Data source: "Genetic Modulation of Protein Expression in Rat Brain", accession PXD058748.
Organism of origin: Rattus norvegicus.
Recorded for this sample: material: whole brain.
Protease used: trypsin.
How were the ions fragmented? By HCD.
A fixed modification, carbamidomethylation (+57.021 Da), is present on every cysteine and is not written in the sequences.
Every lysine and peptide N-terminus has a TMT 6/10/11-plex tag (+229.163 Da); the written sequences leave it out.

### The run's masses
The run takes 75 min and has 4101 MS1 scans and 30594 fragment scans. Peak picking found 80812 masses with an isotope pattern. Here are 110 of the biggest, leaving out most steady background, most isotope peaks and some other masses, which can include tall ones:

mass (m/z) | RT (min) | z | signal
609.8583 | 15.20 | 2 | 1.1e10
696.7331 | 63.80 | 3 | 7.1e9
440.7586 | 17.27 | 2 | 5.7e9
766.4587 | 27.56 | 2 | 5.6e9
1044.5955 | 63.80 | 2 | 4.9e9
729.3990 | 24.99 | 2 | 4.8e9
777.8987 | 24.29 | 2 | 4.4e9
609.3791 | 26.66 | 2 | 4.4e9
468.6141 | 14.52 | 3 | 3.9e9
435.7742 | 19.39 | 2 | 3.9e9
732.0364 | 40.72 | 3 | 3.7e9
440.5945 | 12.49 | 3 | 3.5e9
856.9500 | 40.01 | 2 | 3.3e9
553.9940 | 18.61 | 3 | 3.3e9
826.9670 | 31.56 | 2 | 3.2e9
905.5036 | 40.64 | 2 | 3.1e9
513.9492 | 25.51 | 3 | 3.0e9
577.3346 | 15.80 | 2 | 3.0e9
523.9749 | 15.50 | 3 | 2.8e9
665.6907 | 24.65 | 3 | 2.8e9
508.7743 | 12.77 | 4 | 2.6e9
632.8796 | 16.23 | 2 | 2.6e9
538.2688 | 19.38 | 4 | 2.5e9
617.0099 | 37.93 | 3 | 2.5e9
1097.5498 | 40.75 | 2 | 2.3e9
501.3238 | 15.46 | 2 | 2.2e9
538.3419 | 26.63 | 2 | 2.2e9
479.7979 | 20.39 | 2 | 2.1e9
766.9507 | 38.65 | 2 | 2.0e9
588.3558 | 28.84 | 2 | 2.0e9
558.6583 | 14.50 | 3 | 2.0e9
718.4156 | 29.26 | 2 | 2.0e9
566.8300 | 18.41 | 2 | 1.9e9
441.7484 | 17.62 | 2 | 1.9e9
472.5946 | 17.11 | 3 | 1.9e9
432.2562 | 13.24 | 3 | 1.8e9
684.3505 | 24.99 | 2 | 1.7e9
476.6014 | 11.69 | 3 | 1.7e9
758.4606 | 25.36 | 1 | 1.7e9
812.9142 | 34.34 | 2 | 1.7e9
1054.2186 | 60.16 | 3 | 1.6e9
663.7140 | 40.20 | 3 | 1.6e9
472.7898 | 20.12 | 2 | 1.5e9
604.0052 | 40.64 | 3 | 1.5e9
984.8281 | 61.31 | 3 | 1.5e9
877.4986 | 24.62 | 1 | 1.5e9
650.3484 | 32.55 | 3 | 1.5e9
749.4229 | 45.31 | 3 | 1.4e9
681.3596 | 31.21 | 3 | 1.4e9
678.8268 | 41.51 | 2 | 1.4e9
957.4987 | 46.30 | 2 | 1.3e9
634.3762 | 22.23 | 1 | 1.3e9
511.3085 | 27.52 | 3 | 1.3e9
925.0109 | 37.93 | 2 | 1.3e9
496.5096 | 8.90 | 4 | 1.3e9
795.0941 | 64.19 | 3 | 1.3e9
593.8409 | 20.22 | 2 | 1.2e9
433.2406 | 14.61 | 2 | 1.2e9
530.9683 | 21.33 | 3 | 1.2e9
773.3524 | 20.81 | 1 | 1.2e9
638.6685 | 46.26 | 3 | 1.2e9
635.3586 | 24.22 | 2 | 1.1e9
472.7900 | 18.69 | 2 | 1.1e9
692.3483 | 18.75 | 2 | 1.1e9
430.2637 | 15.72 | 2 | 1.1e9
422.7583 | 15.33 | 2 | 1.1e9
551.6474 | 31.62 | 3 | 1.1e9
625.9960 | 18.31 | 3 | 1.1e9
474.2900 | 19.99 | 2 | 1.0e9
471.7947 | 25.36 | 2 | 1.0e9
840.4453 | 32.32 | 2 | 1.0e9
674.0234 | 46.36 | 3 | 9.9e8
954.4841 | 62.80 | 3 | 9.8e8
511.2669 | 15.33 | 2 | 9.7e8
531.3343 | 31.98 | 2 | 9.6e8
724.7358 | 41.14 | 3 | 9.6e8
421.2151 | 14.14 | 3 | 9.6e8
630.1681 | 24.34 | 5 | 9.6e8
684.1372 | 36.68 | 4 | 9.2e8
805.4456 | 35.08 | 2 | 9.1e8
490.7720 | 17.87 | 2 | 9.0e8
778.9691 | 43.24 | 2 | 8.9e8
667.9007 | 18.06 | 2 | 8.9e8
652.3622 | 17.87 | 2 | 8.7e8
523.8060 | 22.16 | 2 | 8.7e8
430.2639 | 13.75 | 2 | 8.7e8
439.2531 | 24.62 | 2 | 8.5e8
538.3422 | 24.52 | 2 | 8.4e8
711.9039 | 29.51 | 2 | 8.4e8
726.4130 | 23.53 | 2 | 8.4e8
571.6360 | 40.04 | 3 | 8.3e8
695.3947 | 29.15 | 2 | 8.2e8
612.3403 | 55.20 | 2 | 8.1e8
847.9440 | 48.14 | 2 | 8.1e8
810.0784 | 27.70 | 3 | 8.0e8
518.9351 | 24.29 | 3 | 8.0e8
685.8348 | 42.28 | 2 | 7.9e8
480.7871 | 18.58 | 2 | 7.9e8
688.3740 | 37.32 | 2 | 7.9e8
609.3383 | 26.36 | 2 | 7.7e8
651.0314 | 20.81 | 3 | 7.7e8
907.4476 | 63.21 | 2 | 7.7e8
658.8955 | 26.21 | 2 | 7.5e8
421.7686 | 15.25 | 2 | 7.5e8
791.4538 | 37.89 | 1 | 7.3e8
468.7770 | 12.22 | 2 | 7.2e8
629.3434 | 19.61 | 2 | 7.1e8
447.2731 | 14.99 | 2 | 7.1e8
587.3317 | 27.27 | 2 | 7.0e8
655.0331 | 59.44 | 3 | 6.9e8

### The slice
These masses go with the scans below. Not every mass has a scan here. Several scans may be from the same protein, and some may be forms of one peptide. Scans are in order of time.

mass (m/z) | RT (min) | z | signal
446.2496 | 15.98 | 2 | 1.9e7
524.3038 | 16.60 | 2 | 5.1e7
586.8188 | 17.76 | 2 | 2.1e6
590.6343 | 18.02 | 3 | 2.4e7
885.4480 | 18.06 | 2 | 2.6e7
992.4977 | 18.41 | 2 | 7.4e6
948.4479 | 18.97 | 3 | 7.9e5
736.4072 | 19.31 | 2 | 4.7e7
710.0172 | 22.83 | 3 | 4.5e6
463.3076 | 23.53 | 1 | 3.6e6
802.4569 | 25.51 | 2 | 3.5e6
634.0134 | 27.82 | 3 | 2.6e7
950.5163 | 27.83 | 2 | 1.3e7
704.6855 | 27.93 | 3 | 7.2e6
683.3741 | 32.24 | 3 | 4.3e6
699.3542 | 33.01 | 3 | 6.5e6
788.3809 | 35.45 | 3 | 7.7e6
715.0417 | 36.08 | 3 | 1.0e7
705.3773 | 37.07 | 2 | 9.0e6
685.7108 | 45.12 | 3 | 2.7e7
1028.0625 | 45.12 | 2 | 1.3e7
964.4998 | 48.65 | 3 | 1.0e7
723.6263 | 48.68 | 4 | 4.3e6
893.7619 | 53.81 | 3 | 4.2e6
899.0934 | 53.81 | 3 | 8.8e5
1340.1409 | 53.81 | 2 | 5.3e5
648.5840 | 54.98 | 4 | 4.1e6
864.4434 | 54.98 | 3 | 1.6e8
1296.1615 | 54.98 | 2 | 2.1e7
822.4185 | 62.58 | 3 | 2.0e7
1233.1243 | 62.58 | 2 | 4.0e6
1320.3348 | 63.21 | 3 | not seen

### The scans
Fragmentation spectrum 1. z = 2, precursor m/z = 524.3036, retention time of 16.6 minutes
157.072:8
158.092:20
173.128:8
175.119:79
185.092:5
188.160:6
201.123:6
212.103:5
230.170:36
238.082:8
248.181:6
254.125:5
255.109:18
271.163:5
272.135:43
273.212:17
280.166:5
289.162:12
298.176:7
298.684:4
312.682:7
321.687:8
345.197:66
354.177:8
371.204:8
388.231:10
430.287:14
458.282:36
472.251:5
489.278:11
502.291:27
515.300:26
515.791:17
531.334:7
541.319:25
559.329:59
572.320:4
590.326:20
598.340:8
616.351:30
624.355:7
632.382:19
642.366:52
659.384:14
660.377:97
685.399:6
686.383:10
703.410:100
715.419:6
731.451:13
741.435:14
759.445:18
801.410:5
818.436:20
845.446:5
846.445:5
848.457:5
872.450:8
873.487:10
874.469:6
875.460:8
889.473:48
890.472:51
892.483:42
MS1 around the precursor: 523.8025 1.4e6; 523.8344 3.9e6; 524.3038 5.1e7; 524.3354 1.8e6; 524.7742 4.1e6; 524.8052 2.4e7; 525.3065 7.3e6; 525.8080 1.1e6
Fragment annotation: 175.12 [y1], 289.16 [y2], 388.23 [y3], 489.28 [y4], 590.33 [y5], 703.41 [y6], 345.20 [b1], 458.28 [b2], 559.33 [b3], 660.38 [b4], 759.45 [b5], 873.49 [b6], 158.09 [y1-NH3], 272.14 [y2-NH3], 371.20 [y3-NH3], 472.25 [y4-NH3], 572.32 [y5-H2O], 685.40 [y6-H2O], 686.38 [y6-NH3], 541.32 [b3-H2O], 642.37 [b4-H2O], 741.44 [b5-H2O], 430.29 [a2], 531.33 [a3], 632.38 [a4], 731.45 [a5], 515.30 [precursor-H2O++], 515.79 [precursor-NH3++], 173.13 [int. TV-CO], 201.12 [int. TV], 230.17 [tag ion]
Peptide: DLTTVNR
Certainty: very strong, 99%

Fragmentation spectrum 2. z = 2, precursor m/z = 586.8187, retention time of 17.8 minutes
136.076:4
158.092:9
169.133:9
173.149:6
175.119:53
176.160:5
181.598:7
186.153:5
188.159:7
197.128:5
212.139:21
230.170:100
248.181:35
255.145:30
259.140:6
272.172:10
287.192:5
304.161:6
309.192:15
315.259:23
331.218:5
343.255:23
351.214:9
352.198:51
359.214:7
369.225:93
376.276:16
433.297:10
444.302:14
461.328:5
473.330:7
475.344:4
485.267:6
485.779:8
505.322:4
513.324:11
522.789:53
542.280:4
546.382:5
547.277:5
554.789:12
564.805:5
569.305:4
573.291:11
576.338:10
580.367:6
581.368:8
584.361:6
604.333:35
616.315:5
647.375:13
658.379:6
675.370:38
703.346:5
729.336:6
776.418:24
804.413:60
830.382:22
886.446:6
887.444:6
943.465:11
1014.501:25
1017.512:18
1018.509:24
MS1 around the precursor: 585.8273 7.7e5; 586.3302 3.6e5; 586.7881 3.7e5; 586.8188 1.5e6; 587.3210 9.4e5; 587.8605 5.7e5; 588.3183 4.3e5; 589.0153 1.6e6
Fragment annotation: 175.12 [y1], 272.17 [y2], 369.23 [y3], 569.31 [y5], 729.34 [y6], 830.38 [y7], 343.26 [b1], 444.30 [b2], 604.33 [b3], 675.37 [b4], 804.41 [b5], 158.09 [y1-NH3], 255.15 [y2-NH3], 351.21 [y3-H2O], 352.20 [y3-NH3], 315.26 [a1], 576.34 [a3], 647.38 [a4], 776.42 [a5], 230.17 [tag ion]
Peptide: ITCAEPPR
Certainty: very strong, 99%

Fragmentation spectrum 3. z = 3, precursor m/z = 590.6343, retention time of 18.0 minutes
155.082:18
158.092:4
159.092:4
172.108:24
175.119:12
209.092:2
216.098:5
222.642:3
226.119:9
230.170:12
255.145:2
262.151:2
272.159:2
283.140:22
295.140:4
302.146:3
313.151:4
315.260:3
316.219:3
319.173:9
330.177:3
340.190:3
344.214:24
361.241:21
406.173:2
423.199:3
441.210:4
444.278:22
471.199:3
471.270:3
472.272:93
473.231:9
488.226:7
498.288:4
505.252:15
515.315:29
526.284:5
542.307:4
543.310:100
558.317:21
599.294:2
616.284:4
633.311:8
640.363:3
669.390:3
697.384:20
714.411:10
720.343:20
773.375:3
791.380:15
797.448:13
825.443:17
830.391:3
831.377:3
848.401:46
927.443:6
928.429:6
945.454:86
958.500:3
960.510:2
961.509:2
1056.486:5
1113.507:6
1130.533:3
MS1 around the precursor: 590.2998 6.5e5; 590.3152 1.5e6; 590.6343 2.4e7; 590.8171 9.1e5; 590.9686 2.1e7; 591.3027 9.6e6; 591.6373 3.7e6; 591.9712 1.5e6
Fragment annotation: 175.12 [y1], 262.15 [y2], 319.17 [y3], 505.25 [y4], 633.31 [y5], 720.34 [y6], 791.38 [y7], 848.40 [y8], 945.45 [y9], 473.23 [y9++], 1130.53 [y11], 344.21 [b1], 472.27 [b2], 543.31 [b3], 640.36 [b4], 697.38 [b5], 825.44 [b6], 158.09 [y1-NH3], 302.15 [y3-NH3], 488.23 [y4-NH3], 616.28 [y5-NH3], 773.38 [y7-H2O], 830.39 [y8-H2O], 831.38 [y8-NH3], 927.44 [y9-H2O], 928.43 [y9-NH3], 1056.49 [y10-NH3], 1113.51 [y11-NH3], 526.28 [b3-NH3], 961.51 [b8-H2O], 316.22 [a1], 444.28 [a2], 515.32 [a3], 669.39 [a5], 797.45 [a6], 155.08 [int. PG], 216.10 [int. SQ], 226.12 [int. QP], 283.14 [int. PGQ], 313.15 [int. PGAS], 441.21 [int. PGASQ], 159.09 [imm. W], 230.17 [tag ion]
Peptide: NQAPGQPGASQWGSR
Certainty: very strong, 99%

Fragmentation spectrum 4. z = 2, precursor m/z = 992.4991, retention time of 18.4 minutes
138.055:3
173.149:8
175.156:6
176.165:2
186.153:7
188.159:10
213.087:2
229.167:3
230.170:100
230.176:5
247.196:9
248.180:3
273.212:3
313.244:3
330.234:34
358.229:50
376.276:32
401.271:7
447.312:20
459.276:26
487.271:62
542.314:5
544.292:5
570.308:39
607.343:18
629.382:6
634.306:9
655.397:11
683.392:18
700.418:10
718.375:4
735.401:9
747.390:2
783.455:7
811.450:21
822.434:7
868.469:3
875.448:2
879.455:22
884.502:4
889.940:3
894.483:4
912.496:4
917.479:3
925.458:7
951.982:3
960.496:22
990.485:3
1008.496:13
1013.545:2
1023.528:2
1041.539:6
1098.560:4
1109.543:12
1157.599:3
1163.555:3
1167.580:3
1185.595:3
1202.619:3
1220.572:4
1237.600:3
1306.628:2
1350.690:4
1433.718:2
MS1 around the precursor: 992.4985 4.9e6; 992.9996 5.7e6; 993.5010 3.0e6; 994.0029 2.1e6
Fragment annotation: 376.28 [y1], 447.31 [y2], 607.34 [y3], 735.40 [y4], 822.43 [y5], 879.46 [y6], 1008.50 [y7], 1109.54 [y8], 1237.60 [y9], 1350.69 [y10], 358.23 [b1], 487.27 [b2], 634.31 [b3], 747.39 [b4], 875.45 [b5], 718.38 [y4-NH3], 990.49 [y7-H2O], 1220.57 [y9-NH3], 1433.72 [y11-CH4SO], 570.31 [b3-CH4SO], 683.39 [b4-CH4SO], 811.45 [b5-CH4SO], 912.50 [b6-CH4SO], 1041.54 [b7-CH4SO], 1098.56 [b8-CH4SO], 1185.60 [b9-CH4SO], 330.23 [a1], 459.28 [a2], 960.50 [precursor-CH4SO++], 230.17 [tag ion]
Peptide: QEM(ox)LQTEGSQCAK
Certainty: very strong, 99%

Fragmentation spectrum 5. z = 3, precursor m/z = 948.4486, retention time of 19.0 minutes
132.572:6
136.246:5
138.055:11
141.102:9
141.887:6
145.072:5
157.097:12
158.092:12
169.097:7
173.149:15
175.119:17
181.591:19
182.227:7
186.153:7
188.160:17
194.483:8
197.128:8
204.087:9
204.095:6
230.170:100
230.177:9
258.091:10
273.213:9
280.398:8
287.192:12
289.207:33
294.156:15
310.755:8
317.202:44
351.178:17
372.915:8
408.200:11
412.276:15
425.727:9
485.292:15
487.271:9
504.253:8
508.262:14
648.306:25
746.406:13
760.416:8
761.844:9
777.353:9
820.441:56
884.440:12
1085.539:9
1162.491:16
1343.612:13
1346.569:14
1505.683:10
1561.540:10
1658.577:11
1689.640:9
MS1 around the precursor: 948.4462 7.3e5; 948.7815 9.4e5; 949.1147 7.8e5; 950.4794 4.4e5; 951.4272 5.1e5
Fragment annotation: 175.12 [y1], 504.25 [y5], 648.31 [y7], 777.35 [y8], 1162.49 [y11], 1346.57 [y13], 317.20 [b1], 485.29 [b3], 746.41 [b6], 158.09 [y1-NH3], 289.21 [a1], 230.17 [tag ion]
Peptide: SPAFGGPGRPSEQPSPCQEGSQGGSR
Certainty: strong, 90%

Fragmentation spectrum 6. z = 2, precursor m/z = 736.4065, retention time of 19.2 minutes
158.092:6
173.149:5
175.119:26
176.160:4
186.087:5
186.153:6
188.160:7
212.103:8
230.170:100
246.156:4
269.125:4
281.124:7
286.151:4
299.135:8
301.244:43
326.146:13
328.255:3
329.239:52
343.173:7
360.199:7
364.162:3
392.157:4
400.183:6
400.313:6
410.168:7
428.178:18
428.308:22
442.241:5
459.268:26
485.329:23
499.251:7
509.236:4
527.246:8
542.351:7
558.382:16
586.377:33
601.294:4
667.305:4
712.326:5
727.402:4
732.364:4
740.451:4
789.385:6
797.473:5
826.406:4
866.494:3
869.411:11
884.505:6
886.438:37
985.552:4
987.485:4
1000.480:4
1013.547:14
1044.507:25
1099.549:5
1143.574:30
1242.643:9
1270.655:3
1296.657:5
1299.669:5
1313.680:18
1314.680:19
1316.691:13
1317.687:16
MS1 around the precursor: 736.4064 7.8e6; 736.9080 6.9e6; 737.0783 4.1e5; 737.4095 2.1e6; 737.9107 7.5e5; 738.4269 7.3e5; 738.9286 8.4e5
Fragment annotation: 175.12 [y1], 360.20 [y3], 459.27 [y4], 732.36 [y7], 789.39 [y8], 886.44 [y9], 987.49 [y10], 1044.51 [y11], 1143.57 [y12], 329.24 [b1], 428.31 [b2], 485.33 [b3], 586.38 [b4], 740.45 [b6], 797.47 [b7], 884.51 [b8], 1013.55 [b9], 158.09 [y1-NH3], 286.15 [y2-NH3], 343.17 [y3-NH3], 442.24 [y4-NH3], 869.41 [y9-NH3], 866.49 [b8-H2O], 301.24 [a1], 400.31 [a2], 558.38 [a4], 985.55 [a9], 727.40 [precursor-H2O++], 186.09 [int. GQ], 212.10 [int. PGG], 299.14 [int. PGGS], 428.18 [int. PGGSE], 527.25 [int. PGGSEV], 230.17 [tag ion]
Peptide: VVGTPGGSEVGQR
Certainty: very strong, 99%

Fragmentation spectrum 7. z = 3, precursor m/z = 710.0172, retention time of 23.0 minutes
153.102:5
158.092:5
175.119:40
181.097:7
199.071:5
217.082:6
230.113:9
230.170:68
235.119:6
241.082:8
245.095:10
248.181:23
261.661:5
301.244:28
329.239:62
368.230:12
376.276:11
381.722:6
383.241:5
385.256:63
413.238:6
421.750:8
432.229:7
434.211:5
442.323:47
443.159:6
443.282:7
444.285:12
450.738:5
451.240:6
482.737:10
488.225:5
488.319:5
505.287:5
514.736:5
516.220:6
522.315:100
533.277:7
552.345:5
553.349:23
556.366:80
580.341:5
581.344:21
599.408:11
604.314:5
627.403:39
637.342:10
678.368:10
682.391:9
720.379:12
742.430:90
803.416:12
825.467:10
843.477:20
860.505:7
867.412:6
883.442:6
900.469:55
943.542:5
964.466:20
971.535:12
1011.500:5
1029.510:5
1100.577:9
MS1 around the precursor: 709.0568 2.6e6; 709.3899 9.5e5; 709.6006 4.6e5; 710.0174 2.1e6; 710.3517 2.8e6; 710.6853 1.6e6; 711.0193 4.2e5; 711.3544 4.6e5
Fragment annotation: 175.12 [y1], 385.26 [y3], 522.32 [y4], 261.66 [y4++], 637.34 [y5], 514.74 [y8++], 329.24 [b1], 442.32 [b2], 556.37 [b3], 627.40 [b4], 742.43 [b5], 843.48 [b6], 971.54 [b7], 1100.58 [b8], 158.09 [y1-NH3], 368.23 [y3-NH3], 505.29 [y4-NH3], 720.38 [y6-CH4SO], 867.41 [y7-CH4SO], 964.47 [y8-CH4SO], 482.74 [y8-CH4SO++], 825.47 [b6-H2O], 301.24 [a1], 599.41 [a4], 943.54 [a7], 199.07 [int. DT-H2O], 217.08 [int. DT], 230.11 [int. TQ], 235.12 [int. HP], 245.10 [int. PM(ox)], 230.17 [tag ion]
Peptide: VLNADTQEPM(ox)M(ox)DHPLR
Certainty: very strong, 99%

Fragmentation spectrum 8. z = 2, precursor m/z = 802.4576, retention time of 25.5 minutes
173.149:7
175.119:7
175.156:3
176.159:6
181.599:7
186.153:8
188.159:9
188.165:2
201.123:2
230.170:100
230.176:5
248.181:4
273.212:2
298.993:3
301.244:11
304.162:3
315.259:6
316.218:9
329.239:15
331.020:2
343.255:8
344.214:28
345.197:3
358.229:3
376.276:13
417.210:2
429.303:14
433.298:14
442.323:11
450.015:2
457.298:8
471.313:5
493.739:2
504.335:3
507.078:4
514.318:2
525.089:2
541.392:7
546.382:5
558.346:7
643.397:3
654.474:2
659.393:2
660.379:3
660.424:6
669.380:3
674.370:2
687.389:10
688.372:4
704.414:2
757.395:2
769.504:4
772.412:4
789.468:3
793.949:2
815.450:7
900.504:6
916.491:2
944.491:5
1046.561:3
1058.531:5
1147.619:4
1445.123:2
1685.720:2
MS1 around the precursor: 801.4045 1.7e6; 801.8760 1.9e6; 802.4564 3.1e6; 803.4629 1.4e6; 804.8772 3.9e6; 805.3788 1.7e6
Fragment annotation: 376.28 [y1], 433.30 [y2], 546.38 [y3], 660.42 [y4], 789.47 [y5], 1046.56 [y7], 1147.62 [y8], 344.21 [b1], 457.30 [b2], 558.35 [b3], 687.39 [b4], 815.45 [b5], 944.49 [b6], 1058.53 [b7], 643.40 [y4-NH3], 900.50 [y6-NH3], 669.38 [b4-H2O], 316.22 [a1], 429.30 [a2], 659.39 [a4], 916.49 [a6], 793.95 [precursor-NH3++], 230.17 [tag ion]
Peptide: NITEQENLGK
Certainty: very strong, 99%

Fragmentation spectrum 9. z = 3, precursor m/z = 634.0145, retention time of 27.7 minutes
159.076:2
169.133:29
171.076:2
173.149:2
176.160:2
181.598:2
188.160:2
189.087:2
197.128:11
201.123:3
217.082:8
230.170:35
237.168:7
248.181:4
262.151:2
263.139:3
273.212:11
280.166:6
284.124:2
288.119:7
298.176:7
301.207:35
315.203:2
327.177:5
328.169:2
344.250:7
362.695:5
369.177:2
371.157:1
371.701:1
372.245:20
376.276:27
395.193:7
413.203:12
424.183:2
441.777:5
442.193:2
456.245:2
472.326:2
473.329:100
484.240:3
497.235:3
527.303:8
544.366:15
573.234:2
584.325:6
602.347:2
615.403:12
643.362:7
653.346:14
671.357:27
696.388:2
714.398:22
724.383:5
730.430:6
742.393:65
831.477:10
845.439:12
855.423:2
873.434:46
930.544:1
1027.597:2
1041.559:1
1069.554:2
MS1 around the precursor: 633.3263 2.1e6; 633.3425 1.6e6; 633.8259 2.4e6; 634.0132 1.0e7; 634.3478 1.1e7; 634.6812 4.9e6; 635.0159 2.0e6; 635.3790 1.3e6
Fragment annotation: 376.28 [y1], 473.33 [y2], 237.17 [y2++], 544.37 [y3], 615.40 [y4], 730.43 [y5], 831.48 [y6], 930.54 [y7], 1027.60 [y8], 301.21 [b1], 527.30 [b3], 584.33 [b4], 671.36 [b5], 742.39 [b6], 873.43 [b7], 1069.55 [b9], 653.35 [b5-H2O], 724.38 [b6-H2O], 855.42 [b7-H2O], 273.21 [a1], 643.36 [a5], 714.40 [a6], 845.44 [a7], 1041.56 [a9], 159.08 [int. SA], 169.13 [int. PV-CO], 189.09 [int. TD-CO], 197.13 [int. PV], 201.12 [int. VT], 217.08 [int. TD], 280.17 [int. PVT-H2O], 284.12 [int. PEG], 288.12 [int. TDA], 298.18 [int. PVT], 328.17 [int. MPV], 371.16 [int. PEGS], 413.20 [int. PVTD], 442.19 [int. PEGSA], 484.24 [int. PVTDA], 573.23 [int. PEGSAM], 230.17 [tag ion]
Peptide: APEGSAMPVTDAAPK
Certainty: very strong, 99%

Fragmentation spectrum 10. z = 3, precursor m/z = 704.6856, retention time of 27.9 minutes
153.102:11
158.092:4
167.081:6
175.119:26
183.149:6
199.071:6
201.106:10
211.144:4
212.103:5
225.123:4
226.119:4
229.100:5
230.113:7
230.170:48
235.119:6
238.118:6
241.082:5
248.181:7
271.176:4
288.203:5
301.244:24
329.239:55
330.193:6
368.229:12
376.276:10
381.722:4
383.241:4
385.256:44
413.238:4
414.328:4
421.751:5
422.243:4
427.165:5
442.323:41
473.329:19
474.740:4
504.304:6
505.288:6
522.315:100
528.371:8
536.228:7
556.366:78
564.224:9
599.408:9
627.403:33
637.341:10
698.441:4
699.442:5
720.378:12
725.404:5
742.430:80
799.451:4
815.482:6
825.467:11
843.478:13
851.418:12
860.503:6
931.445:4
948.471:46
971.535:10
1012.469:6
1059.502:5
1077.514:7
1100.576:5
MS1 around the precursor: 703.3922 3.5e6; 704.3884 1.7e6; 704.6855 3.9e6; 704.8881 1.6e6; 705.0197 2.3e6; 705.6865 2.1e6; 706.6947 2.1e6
Against scan 7, this peptide measures about 15.99 Da lighter. The peaks in common include that scan's b5, b6, b7, b8, y1, y3, y4 and y5.
Fragment annotation: 175.12 [y1], 288.20 [y2], 385.26 [y3], 522.32 [y4], 637.34 [y5], 1012.47 [y8], 329.24 [b1], 442.32 [b2], 556.37 [b3], 627.40 [b4], 742.43 [b5], 843.48 [b6], 971.54 [b7], 1100.58 [b8], 158.09 [y1-NH3], 271.18 [y2-NH3], 368.23 [y3-NH3], 504.30 [y4-H2O], 505.29 [y4-NH3], 851.42 [y7-CH4SO], 948.47 [y8-CH4SO], 1077.51 [y9-CH4SO], 725.40 [b5-NH3], 825.47 [b6-H2O], 301.24 [a1], 414.33 [a2], 528.37 [a3], 599.41 [a4], 815.48 [a6], 183.15 [int. PL-CO], 211.14 [int. PL], 212.10 [int. TQ-H2O], 230.11 [int. TQ], 235.12 [int. HP], 230.17 [tag ion]
Peptide: VLNADTQEPM(ox)MDHPLR
Certainty: moderate, 65%
Other contenders: VLNADTQEPMM(ox)DHPLR, very weak, 35%
Too few site-determining ions to place the modification firmly.

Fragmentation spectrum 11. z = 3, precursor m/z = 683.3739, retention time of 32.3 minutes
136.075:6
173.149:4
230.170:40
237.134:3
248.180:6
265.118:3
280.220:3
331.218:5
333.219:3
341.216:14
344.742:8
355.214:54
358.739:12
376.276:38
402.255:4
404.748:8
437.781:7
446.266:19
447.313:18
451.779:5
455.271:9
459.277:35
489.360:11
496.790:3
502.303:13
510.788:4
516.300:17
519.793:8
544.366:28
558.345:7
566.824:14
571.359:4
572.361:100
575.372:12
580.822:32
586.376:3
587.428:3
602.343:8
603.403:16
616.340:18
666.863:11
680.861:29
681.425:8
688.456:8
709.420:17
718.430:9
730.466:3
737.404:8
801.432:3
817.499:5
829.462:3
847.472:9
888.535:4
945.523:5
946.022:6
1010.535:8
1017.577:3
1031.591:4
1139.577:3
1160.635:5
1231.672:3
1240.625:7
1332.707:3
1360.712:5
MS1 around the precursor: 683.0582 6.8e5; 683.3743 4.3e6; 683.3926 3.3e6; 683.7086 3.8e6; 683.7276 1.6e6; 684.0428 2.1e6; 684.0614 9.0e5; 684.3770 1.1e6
Fragment annotation: 376.28 [y1], 489.36 [y2], 603.40 [y3], 718.43 [y4], 847.47 [y5], 1010.54 [y6], 1139.58 [y7], 1240.63 [y8], 331.22 [b1], 402.26 [b2], 459.28 [b3], 572.36 [b4], 709.42 [b5], 355.21 [b5++], 404.75 [b6++], 455.27 [b7++], 519.79 [b8++], 586.38 [y3-NH3], 829.46 [y5-H2O], 446.27 [b7-H2O++], 510.79 [b8-H2O++], 544.37 [a4], 681.43 [a5], 237.13 [int. HV], 136.08 [imm. Y], 230.17 [tag ion]
Peptide: TAGLHVTEYEDNLK
Certainty: very strong, 99%
Probable co-eluting peptide: KEWEEAELQAK (3+), giving 447.31 [y2], 575.37 [y3], 688.46 [y4], 817.50 [y5], 888.54 [y6], 1017.58 [y7], 1031.59 [b4], 1160.64 [b5], 1231.67 [b6], 1332.71 [y9], 1360.71 [b7]

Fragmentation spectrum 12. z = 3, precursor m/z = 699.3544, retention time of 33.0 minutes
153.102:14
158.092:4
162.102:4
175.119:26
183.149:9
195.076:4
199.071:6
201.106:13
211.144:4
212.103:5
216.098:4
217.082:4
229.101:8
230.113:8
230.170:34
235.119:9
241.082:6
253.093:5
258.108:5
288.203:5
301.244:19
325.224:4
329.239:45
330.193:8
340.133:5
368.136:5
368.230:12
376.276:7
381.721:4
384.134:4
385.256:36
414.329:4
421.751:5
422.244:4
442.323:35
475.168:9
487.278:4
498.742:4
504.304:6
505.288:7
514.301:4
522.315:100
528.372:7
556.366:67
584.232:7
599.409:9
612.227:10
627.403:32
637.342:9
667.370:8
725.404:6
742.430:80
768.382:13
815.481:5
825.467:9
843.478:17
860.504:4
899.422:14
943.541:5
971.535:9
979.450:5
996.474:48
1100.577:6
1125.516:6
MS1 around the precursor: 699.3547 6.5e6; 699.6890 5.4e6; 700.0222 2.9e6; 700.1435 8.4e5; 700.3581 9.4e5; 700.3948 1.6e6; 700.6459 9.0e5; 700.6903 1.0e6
Relative to scan 7, this peptide measures about 31.99 Da lighter. Shared peaks include scan 7's b5, b6, b7, b8, y1, y3, y4 and y5. Moved by the same mass, divided by the ion's charge: scan 7's y8++ to 498.74.
Fragment annotation: 175.12 [y1], 288.20 [y2], 385.26 [y3], 522.32 [y4], 637.34 [y5], 768.38 [y6], 899.42 [y7], 996.47 [y8], 498.74 [y8++], 1125.52 [y9], 329.24 [b1], 442.32 [b2], 556.37 [b3], 627.40 [b4], 742.43 [b5], 843.48 [b6], 971.54 [b7], 1100.58 [b8], 158.09 [y1-NH3], 368.23 [y3-NH3], 504.30 [y4-H2O], 505.29 [y4-NH3], 979.45 [y8-NH3], 725.40 [b5-NH3], 825.47 [b6-H2O], 301.24 [a1], 414.33 [a2], 528.37 [a3], 599.41 [a4], 815.48 [a6], 943.54 [a7], 183.15 [int. PL-CO], 199.07 [int. DT-H2O], 201.11 [int. PM-CO], 211.14 [int. PL], 212.10 [int. TQ-H2O], 217.08 [int. DT], 229.10 [int. PM], 230.11 [int. TQ], 235.12 [int. HP], 253.09 [int. DH], 258.11 [int. QE], 384.13 [int. MDH], 475.17 [int. PMMD], 612.23 [int. PMMDH], 230.17 [tag ion]
Peptide: VLNADTQEPMMDHPLR
Certainty: very strong, 99%

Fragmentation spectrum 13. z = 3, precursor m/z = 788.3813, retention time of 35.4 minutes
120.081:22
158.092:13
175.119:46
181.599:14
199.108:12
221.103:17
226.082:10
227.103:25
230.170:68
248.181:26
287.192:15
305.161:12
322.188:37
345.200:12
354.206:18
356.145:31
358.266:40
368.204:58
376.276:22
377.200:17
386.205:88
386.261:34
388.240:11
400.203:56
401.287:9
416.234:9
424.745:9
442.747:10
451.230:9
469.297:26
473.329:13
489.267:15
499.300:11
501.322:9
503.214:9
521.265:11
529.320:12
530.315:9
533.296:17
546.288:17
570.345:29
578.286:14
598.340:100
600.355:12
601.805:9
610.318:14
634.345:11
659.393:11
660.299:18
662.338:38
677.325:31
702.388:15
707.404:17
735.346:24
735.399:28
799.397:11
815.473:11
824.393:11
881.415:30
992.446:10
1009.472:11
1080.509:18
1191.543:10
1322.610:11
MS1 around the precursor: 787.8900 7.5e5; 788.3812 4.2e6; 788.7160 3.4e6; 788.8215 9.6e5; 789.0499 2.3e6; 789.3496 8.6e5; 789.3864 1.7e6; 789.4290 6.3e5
Fragment annotation: 175.12 [y1], 322.19 [y2], 451.23 [y3], 677.33 [y5], 824.39 [y6], 881.42 [y7], 1009.47 [y8], 1080.51 [y9], 1322.61 [y11], 287.19 [b1], 386.26 [b2], 533.30 [b3], 662.34 [b4], 799.40 [b5], 400.20 [b5++], 521.27 [b7++], 578.29 [b8++], 158.09 [y1-NH3], 305.16 [y2-NH3], 660.30 [y5-NH3], 992.45 [y8-NH3], 1191.54 [y10-NH3], 469.30 [b3-CH4SO], 598.34 [b4-CH4SO], 735.40 [b5-CH4SO], 358.27 [a2], 634.35 [a4], 356.15 [int. PEE], 503.21 [int. FPEE], 120.08 [imm. F], 230.17 [tag ion]
Peptide: GVM(ox)EHLENQAQGFPEEFR
Certainty: very strong, 99%

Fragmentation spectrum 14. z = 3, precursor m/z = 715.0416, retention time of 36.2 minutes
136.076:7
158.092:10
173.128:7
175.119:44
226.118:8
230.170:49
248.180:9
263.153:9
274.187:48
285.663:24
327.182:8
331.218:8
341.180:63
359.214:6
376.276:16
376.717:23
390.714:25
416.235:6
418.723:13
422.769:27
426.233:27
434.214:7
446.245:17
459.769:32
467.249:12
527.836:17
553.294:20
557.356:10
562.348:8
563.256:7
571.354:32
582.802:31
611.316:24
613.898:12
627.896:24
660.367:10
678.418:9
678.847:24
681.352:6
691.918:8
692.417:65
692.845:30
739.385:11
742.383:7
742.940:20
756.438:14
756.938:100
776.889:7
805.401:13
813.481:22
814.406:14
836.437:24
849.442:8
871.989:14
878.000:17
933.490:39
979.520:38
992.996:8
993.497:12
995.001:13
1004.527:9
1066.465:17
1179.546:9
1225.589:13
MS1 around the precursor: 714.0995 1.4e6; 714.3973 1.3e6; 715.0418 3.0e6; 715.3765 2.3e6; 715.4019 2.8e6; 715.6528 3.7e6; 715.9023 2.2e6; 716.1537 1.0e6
Fragment annotation: 175.12 [y1], 274.19 [y2], 660.37 [y6], 979.52 [y9], 1225.59 [y11], 849.44 [y13++], 331.22 [b1], 446.25 [b2], 459.77 [b4++], 582.80 [b6++], 611.32 [b7++], 692.85 [b8++], 742.38 [b9++], 814.41 [b11++], 158.09 [y1-NH3], 776.89 [b10-H2O++], 805.40 [b11-H2O++], 136.08 [imm. Y], 230.17 [tag ion]
Peptide: TDKDMDGYVSGLEVR
Certainty: very strong, 99%
Probable co-eluting peptide: EGHQVALLSGEMMVEQR (3+), giving 416.24 [b2], 553.29 [b3], 681.35 [b4], 1066.47 [y9], 1179.55 [y10]

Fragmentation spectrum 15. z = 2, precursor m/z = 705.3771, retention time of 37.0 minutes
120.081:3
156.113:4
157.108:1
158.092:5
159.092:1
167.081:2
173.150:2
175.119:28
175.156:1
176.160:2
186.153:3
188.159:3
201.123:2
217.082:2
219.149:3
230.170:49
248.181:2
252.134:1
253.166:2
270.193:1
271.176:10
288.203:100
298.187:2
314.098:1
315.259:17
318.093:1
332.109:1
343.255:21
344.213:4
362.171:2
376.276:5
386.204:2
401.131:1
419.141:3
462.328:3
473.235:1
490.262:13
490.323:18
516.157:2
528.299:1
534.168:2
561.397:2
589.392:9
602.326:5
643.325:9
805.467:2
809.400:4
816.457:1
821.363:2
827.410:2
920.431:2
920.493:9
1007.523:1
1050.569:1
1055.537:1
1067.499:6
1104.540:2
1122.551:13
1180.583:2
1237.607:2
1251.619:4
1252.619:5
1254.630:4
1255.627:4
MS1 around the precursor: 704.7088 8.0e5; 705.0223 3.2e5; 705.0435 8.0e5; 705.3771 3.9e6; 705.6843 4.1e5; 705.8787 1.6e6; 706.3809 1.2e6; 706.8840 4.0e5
Fragment annotation: 175.12 [y1], 288.20 [y2], 490.26 [y4], 821.36 [y7], 920.43 [y8], 1067.50 [y9], 343.26 [b1], 490.32 [b2], 589.39 [b3], 805.47 [b5], 920.49 [b6], 1007.52 [b7], 1122.55 [b8], 157.11 [y1-H2O], 158.09 [y1-NH3], 270.19 [y2-H2O], 271.18 [y2-NH3], 386.20 [y3-NH3], 473.24 [y4-NH3], 1104.54 [b8-H2O], 315.26 [a1], 462.33 [a2], 561.40 [a3], 217.08 [int. DT], 314.10 [int. DTD-H2O], 318.09 [int. DSD], 332.11 [int. DTD], 362.17 [int. FVD], 419.14 [int. DTDS], 120.08 [imm. F], 230.17 [tag ion]
Peptide: IFVDTDSDIR
Certainty: very strong, 99%

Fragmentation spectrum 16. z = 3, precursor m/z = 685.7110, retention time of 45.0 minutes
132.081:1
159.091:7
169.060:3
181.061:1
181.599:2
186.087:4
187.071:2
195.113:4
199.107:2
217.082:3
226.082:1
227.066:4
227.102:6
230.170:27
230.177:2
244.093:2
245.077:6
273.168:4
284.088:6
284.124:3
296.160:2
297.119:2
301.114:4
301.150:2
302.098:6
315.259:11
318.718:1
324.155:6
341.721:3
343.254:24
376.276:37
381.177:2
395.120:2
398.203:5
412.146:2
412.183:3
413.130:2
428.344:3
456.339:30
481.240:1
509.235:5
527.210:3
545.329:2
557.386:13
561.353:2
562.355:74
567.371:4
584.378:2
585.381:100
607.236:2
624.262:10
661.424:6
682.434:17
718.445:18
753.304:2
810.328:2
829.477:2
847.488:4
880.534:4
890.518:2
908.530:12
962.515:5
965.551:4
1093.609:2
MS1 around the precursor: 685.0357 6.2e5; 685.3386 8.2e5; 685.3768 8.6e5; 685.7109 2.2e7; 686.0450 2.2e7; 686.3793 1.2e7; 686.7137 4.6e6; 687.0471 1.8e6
Fragment annotation: 376.28 [y1], 562.36 [y2], 661.42 [y3], 718.45 [y4], 847.49 [y5], 962.52 [y6], 343.25 [b1], 456.34 [b2], 585.38 [b3], 682.43 [b4], 908.53 [b6], 965.55 [b7], 1093.61 [b8], 545.33 [y2-NH3], 273.17 [y2-NH3++], 829.48 [y5-H2O], 567.37 [b3-H2O], 890.52 [b6-H2O], 315.26 [a1], 428.34 [a2], 557.39 [a3], 880.53 [a6], 169.06 [int. EG-H2O], 186.09 [int. GQ], 187.07 [int. EG], 195.11 [int. PP], 199.11 [int. EP-CO], 217.08 [int. DE-CO], 227.07 [int. DE-H2O], 227.10 [int. EP], 244.09 [int. QD], 245.08 [int. DE], 284.09 [int. DEG-H2O], 284.12 [int. PEG], 301.11 [int. GQD], 302.10 [int. DEG], 324.16 [int. EPP], 381.18 [int. PPEG], 412.18 [int. PEGQ], 509.24 [int. PPEGQ], 527.21 [int. PEGQD], 624.26 [int. PPEGQD], 159.09 [imm. W], 230.17 [tag ion]
Peptide: ILEPPEGQDEGVWK
Certainty: very strong, 99%

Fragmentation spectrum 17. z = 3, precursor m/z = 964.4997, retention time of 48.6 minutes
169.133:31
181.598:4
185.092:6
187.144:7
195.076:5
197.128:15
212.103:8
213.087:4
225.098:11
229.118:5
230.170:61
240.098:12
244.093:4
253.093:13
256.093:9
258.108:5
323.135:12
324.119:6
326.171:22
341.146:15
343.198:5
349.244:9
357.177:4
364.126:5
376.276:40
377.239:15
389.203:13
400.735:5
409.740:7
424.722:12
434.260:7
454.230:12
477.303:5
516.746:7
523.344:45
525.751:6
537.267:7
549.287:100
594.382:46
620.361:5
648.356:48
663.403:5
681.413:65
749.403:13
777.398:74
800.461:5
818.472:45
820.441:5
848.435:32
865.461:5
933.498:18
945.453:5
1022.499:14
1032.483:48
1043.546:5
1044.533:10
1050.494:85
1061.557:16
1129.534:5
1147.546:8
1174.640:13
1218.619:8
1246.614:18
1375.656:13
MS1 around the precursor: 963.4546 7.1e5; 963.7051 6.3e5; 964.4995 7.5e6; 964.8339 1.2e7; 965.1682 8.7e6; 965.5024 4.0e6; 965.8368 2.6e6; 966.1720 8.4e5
Fragment annotation: 376.28 [y1], 523.34 [y2], 594.38 [y3], 681.41 [y4], 818.47 [y5], 409.74 [y5++], 933.50 [y6], 1061.56 [y7], 1174.64 [y8], 377.24 [b1], 434.26 [b2], 549.29 [b3], 648.36 [b4], 777.40 [b5], 848.44 [b6], 1050.49 [b8], 1147.55 [b9], 1246.61 [b10], 1375.66 [b11], 663.40 [y4-H2O], 800.46 [y5-H2O], 400.74 [y5-H2O++], 1043.55 [y7-H2O], 1044.53 [y7-NH3], 945.45 [b7-H2O], 1032.48 [b8-H2O], 1129.53 [b9-H2O], 349.24 [a1], 620.36 [a4], 749.40 [a5], 820.44 [a6], 1022.50 [a8], 1218.62 [a10], 169.13 [int. PV-CO], 185.09 [int. SP], 197.13 [int. PV], 225.10 [int. HS], 229.12 [int. VE], 240.10 [int. EQ-H2O], 244.09 [int. QD], 253.09 [int. DH], 258.11 [int. EQ], 326.17 [int. PVE], 343.20 [int. QTI], 357.18 [int. VEQ], 454.23 [int. PVEQ], 230.17 [tag ion]
Peptide: FGDVEADSPVEQTIIQDHSAFK
Certainty: very strong, 99%

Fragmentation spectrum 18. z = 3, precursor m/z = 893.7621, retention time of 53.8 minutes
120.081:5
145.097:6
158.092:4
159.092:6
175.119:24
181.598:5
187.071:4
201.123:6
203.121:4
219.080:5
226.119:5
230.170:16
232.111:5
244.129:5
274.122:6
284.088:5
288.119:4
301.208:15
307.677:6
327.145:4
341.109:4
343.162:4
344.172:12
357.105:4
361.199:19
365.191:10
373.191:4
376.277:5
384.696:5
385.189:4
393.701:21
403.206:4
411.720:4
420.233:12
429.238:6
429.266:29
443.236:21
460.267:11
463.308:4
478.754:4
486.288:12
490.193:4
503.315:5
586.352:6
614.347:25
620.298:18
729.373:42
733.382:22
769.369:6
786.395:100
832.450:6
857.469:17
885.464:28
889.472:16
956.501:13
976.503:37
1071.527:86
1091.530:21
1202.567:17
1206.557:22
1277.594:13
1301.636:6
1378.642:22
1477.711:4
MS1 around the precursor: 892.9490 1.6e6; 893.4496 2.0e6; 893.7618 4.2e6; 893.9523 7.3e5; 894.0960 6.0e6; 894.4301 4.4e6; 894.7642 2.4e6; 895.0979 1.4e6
Fragment annotation: 175.12 [y1], 361.20 [y2], 460.27 [y3], 620.30 [y4], 733.38 [y5], 832.45 [y6], 889.47 [y7], 976.50 [y8], 1091.53 [y9], 1206.56 [y10], 1277.59 [y11], 1378.64 [y12], 1477.71 [y13], 301.21 [b1], 429.27 [b2], 486.29 [b3], 614.35 [b4], 729.37 [b5], 786.40 [b6], 885.46 [b7], 956.50 [b8], 1071.53 [b9], 1202.57 [b10], 1301.64 [b11], 158.09 [y1-NH3], 344.17 [y2-NH3], 443.24 [y3-NH3], 769.37 [b6-NH3], 586.35 [a4], 857.47 [a7], 187.07 [int. AD], 201.12 [int. VT], 226.12 [int. SGV-H2O], 244.13 [int. SGV], 274.12 [int. LC], 288.12 [int. TAD], 343.16 [int. DGVA], 373.19 [int. VLC], 159.09 [imm. W], 230.17 [tag ion]
Peptide: AQGQDGVADMVTADDSGVLCVWR
Certainty: very strong, 99%

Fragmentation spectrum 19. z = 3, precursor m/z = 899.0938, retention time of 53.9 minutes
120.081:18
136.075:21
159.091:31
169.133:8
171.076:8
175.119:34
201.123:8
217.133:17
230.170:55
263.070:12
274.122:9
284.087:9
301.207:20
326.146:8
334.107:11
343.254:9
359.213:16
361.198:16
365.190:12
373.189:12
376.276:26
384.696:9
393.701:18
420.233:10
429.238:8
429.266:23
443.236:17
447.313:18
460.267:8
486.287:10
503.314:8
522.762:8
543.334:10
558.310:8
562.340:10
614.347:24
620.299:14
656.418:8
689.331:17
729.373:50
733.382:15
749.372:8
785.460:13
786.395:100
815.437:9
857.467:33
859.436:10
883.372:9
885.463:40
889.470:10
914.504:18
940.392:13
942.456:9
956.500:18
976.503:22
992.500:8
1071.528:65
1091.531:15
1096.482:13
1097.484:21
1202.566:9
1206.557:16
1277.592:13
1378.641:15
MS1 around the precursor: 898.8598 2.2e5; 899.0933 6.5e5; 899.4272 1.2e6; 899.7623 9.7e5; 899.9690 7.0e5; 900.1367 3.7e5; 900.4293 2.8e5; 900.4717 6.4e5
Compared with scan 18, this peptide measures about 16.00 Da heavier. Recurring here: that scan's y4, y5, y7, y8, y9, y10, y11 and y12.
Fragment annotation: 175.12 [y1], 361.20 [y2], 460.27 [y3], 620.30 [y4], 733.38 [y5], 889.47 [y7], 976.50 [y8], 1091.53 [y9], 1206.56 [y10], 1277.59 [y11], 1378.64 [y12], 301.21 [b1], 429.27 [b2], 486.29 [b3], 614.35 [b4], 729.37 [b5], 786.40 [b6], 885.46 [b7], 956.50 [b8], 1071.53 [b9], 443.24 [y3-NH3], 1096.48 [y20-H2O++], 857.47 [a7], 201.12 [int. VT], 263.07 [int. DM(ox)], 274.12 [int. LC], 334.11 [int. ADM(ox)], 373.19 [int. VLC], 159.09 [imm. W], 230.17 [tag ion]
Peptide: AQGQDGVADM(ox)VTADDSGVLCVWR
Certainty: very strong, 99%

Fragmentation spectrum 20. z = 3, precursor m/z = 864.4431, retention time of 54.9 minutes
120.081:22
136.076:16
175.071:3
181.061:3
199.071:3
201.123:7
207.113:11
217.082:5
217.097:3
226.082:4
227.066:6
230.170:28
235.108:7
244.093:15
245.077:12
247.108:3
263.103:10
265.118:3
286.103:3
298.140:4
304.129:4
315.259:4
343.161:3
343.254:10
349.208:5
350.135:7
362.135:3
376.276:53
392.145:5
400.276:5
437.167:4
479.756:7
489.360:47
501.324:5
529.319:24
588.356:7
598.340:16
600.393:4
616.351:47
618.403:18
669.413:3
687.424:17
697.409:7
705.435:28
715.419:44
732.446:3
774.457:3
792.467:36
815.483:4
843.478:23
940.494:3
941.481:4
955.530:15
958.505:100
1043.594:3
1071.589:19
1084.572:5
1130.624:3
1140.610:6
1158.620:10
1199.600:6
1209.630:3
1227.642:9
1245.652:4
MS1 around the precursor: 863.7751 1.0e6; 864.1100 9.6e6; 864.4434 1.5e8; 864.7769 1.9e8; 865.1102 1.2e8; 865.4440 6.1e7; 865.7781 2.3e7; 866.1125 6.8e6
Fragment annotation: 376.28 [y1], 489.36 [y2], 618.40 [y3], 705.44 [y4], 792.47 [y5], 955.53 [y6], 1084.57 [y7], 1199.60 [y8], 343.25 [b1], 400.28 [b2], 529.32 [b3], 616.35 [b4], 715.42 [b5], 843.48 [b6], 958.51 [b7], 1071.59 [b8], 1158.62 [b9], 1245.65 [b10], 600.39 [y3-H2O], 687.42 [y4-H2O], 774.46 [y5-H2O], 598.34 [b4-H2O], 697.41 [b5-H2O], 940.49 [b7-H2O], 941.48 [b7-NH3], 1140.61 [b9-H2O], 1227.64 [b10-H2O], 315.26 [a1], 501.32 [a3], 588.36 [a4], 815.48 [a6], 1043.59 [a8], 1130.62 [a9], 175.07 [int. SS], 199.07 [int. ES-H2O], 201.12 [int. LS], 207.11 [int. SF-CO], 217.08 [int. ES], 217.10 [int. SF-H2O], 227.07 [int. DE-H2O], 235.11 [int. SF], 244.09 [int. QD], 245.08 [int. DE], 263.10 [int. FD], 343.16 [int. VQD], 350.14 [int. SFD], 392.15 [int. FDE], 437.17 [int. SSFD], 120.08 [imm. F], 136.08 [imm. Y], 230.17 [tag ion]
Peptide: LGESVQDLSSFDEYSSELK
Certainty: very strong, 99%

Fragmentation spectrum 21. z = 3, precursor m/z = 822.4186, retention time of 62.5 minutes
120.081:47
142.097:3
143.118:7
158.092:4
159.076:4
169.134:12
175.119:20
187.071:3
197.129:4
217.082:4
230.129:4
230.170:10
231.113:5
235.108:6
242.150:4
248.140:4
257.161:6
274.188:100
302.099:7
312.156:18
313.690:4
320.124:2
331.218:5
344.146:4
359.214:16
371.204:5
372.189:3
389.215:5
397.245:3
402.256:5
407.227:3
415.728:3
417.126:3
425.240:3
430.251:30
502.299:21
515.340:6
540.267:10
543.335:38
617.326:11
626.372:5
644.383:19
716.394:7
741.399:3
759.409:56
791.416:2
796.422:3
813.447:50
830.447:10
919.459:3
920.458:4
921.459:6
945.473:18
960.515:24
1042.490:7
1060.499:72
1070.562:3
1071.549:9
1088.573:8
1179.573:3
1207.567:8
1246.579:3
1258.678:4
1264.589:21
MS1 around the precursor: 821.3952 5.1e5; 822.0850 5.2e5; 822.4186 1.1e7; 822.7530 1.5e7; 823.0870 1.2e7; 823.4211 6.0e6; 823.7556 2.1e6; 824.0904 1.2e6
Fragment annotation: 175.12 [y1], 274.19 [y2], 389.22 [y3], 502.30 [y4], 617.33 [y5], 716.39 [y6], 813.45 [y7], 407.23 [y7++], 960.52 [y8], 1088.57 [y9], 1258.68 [y11], 359.21 [b1], 430.25 [b2], 543.34 [b3], 644.38 [b4], 759.41 [b5], 830.45 [b6], 945.47 [b7], 1060.50 [b8], 1207.57 [b9], 1264.59 [b10], 158.09 [y1-NH3], 257.16 [y2-NH3], 371.20 [y3-H2O], 372.19 [y3-NH3], 796.42 [y7-NH3], 1070.56 [y9-H2O], 1071.55 [y9-NH3], 626.37 [b4-H2O], 741.40 [b5-H2O], 1042.49 [b8-H2O], 1246.58 [b10-H2O], 331.22 [a1], 402.26 [a2], 515.34 [a3], 1179.57 [a9], 159.08 [int. DA-CO], 169.13 [int. PV-CO], 187.07 [int. DA], 197.13 [int. PV], 217.08 [int. TD], 242.15 [int. LQ], 302.10 [int. DAD], 312.16 [int. PVD], 320.12 [int. DFG], 344.15 [int. DLD], 417.13 [int. DADD], 425.24 [int. PVDL], 540.27 [int. PVDLD], 120.08 [imm. F], 230.17 [tag ion]
Peptide: EALTDADDFGLQFPVDLDVR
Certainty: very strong, 99%

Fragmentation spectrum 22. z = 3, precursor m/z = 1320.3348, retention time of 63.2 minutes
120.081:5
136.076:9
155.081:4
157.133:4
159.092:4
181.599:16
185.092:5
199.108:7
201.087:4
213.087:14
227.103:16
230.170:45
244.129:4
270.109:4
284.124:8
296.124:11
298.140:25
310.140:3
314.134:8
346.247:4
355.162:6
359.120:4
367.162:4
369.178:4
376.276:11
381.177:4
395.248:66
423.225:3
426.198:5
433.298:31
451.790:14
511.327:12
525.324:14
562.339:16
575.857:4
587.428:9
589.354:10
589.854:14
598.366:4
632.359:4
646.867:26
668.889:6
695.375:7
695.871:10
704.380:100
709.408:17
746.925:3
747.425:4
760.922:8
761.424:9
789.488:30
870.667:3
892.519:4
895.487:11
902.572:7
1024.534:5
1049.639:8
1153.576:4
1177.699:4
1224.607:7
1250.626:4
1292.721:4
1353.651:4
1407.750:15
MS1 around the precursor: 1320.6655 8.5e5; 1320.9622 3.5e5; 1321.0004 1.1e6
Fragment annotation: 376.28 [y1], 433.30 [y2], 562.34 [y3], 709.41 [y4], 895.49 [y5], 1024.53 [y6], 1153.58 [y7], 1224.61 [y8], 1353.65 [y9], 587.43 [b1], 789.49 [b3], 395.25 [b3++], 902.57 [b4], 451.79 [b4++], 1049.64 [b5], 525.32 [b5++], 1177.70 [b6], 589.35 [b6++], 1292.72 [b7], 646.87 [b7++], 1407.75 [b8], 704.38 [b8++], 760.92 [b9++], 695.38 [b8-H2O++], 695.87 [b8-NH3++], 155.08 [int. GP], 185.09 [int. PD-CO], 199.11 [int. PE-CO], 201.09 [int. EA], 213.09 [int. PD], 227.10 [int. PE], 284.12 [int. GPE], 296.12 [int. PDT-H2O], 298.14 [int. PEA], 314.13 [int. PDT], 355.16 [int. AGPE], 359.12 [int. QDD], 369.18 [int. PEAA], 120.08 [imm. F], 136.08 [imm. Y], 159.09 [imm. W], 230.17 [tag ion], 589.85 [b6++ isotope], 761.42 [b9++ isotope]
Peptide: KSDLFQDDLYPDTAGPEAALEAEEWFEGK
Certainty: very strong, 99%

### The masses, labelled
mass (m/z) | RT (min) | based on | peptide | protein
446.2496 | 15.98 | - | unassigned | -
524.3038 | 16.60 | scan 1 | DLTTVNR | Spectrin beta chain (A6HCB4)
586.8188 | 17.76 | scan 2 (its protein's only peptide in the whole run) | ITCAEPPR | Lrrc24 (rests on one peptide)
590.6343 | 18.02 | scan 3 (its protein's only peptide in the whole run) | NQAPGQPGASQWGSR | Dazap1 (rests on one peptide)
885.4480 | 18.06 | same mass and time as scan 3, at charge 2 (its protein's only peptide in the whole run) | NQAPGQPGASQWGSR | Dazap1 (rests on one peptide)
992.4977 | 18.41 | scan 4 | QEM(ox)LQTEGSQCAK | Atp6v1h
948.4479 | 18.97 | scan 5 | SPAFGGPGRPSEQPSPCQEGSQGGSR | Cic
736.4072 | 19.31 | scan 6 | VVGTPGGSEVGQR | Apba1
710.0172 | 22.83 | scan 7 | VLNADTQEPM(ox)M(ox)DHPLR | Apba1
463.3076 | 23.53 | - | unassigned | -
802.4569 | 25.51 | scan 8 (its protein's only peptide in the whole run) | NITEQENLGK | Ift81 (rests on one peptide)
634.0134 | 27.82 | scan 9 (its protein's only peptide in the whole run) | APEGSAMPVTDAAPK | Septin9 (rests on one peptide)
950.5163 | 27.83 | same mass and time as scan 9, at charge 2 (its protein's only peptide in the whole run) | APEGSAMPVTDAAPK | Septin9 (rests on one peptide)
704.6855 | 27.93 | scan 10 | VLNADTQEPM(ox)MDHPLR (site uncertain) | Apba1
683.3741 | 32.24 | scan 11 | TAGLHVTEYEDNLK | Etfdh
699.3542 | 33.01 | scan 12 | VLNADTQEPMMDHPLR | Apba1
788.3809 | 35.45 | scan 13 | GVM(ox)EHLENQAQGFPEEFR | Spectrin beta chain (A6HCB4)
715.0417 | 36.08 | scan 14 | TDKDMDGYVSGLEVR | Eps15
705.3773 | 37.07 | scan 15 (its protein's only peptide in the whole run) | IFVDTDSDIR | Uckl1 (rests on one peptide)
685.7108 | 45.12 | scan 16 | ILEPPEGQDEGVWK | Mob4
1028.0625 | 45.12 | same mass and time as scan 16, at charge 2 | ILEPPEGQDEGVWK | Mob4
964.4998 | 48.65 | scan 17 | FGDVEADSPVEQTIIQDHSAFK | Dmxl2
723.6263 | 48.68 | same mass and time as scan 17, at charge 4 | FGDVEADSPVEQTIIQDHSAFK | Dmxl2
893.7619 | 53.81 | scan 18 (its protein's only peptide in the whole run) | AQGQDGVADMVTADDSGVLCVWR | Wdr54 (rests on one peptide)
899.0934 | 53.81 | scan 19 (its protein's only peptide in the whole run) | AQGQDGVADM(ox)VTADDSGVLCVWR | Wdr54 (rests on one peptide)
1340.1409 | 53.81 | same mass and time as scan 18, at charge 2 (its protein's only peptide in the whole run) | AQGQDGVADMVTADDSGVLCVWR | Wdr54 (rests on one peptide)
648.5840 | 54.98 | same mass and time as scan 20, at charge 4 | LGESVQDLSSFDEYSSELK | Atp6v1h
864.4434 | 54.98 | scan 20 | LGESVQDLSSFDEYSSELK | Atp6v1h
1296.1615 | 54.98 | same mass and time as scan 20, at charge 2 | LGESVQDLSSFDEYSSELK | Atp6v1h
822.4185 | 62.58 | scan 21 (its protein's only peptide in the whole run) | EALTDADDFGLQFPVDLDVR | Plscr3 (rests on one peptide)
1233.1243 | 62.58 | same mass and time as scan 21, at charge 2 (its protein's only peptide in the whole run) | EALTDADDFGLQFPVDLDVR | Plscr3 (rests on one peptide)
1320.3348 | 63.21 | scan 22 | KSDLFQDDLYPDTAGPEAALEAEEWFEGK | Coro1c

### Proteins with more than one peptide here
- Scans 1 and 13: 2 peptides of Spectrin beta chain (LOC314251, A6HCB4). These scans cover residues 797-814 and 1410-1416 of its 2347 residues.
- Scans 4 and 20: 2 peptides of V-type proton ATPase subunit H (Atp6v1h, A0A8I5ZWI2). These scans cover residues 63-75 and 342-360 of its 491 residues.
- Scans 6, 7, 10 and 12: 2 peptides of Amyloid-beta A4 precursor protein-binding family A member 1 (Apba1, O35430). These scans cover residues 327-339 and 530-545 of its 839 residues.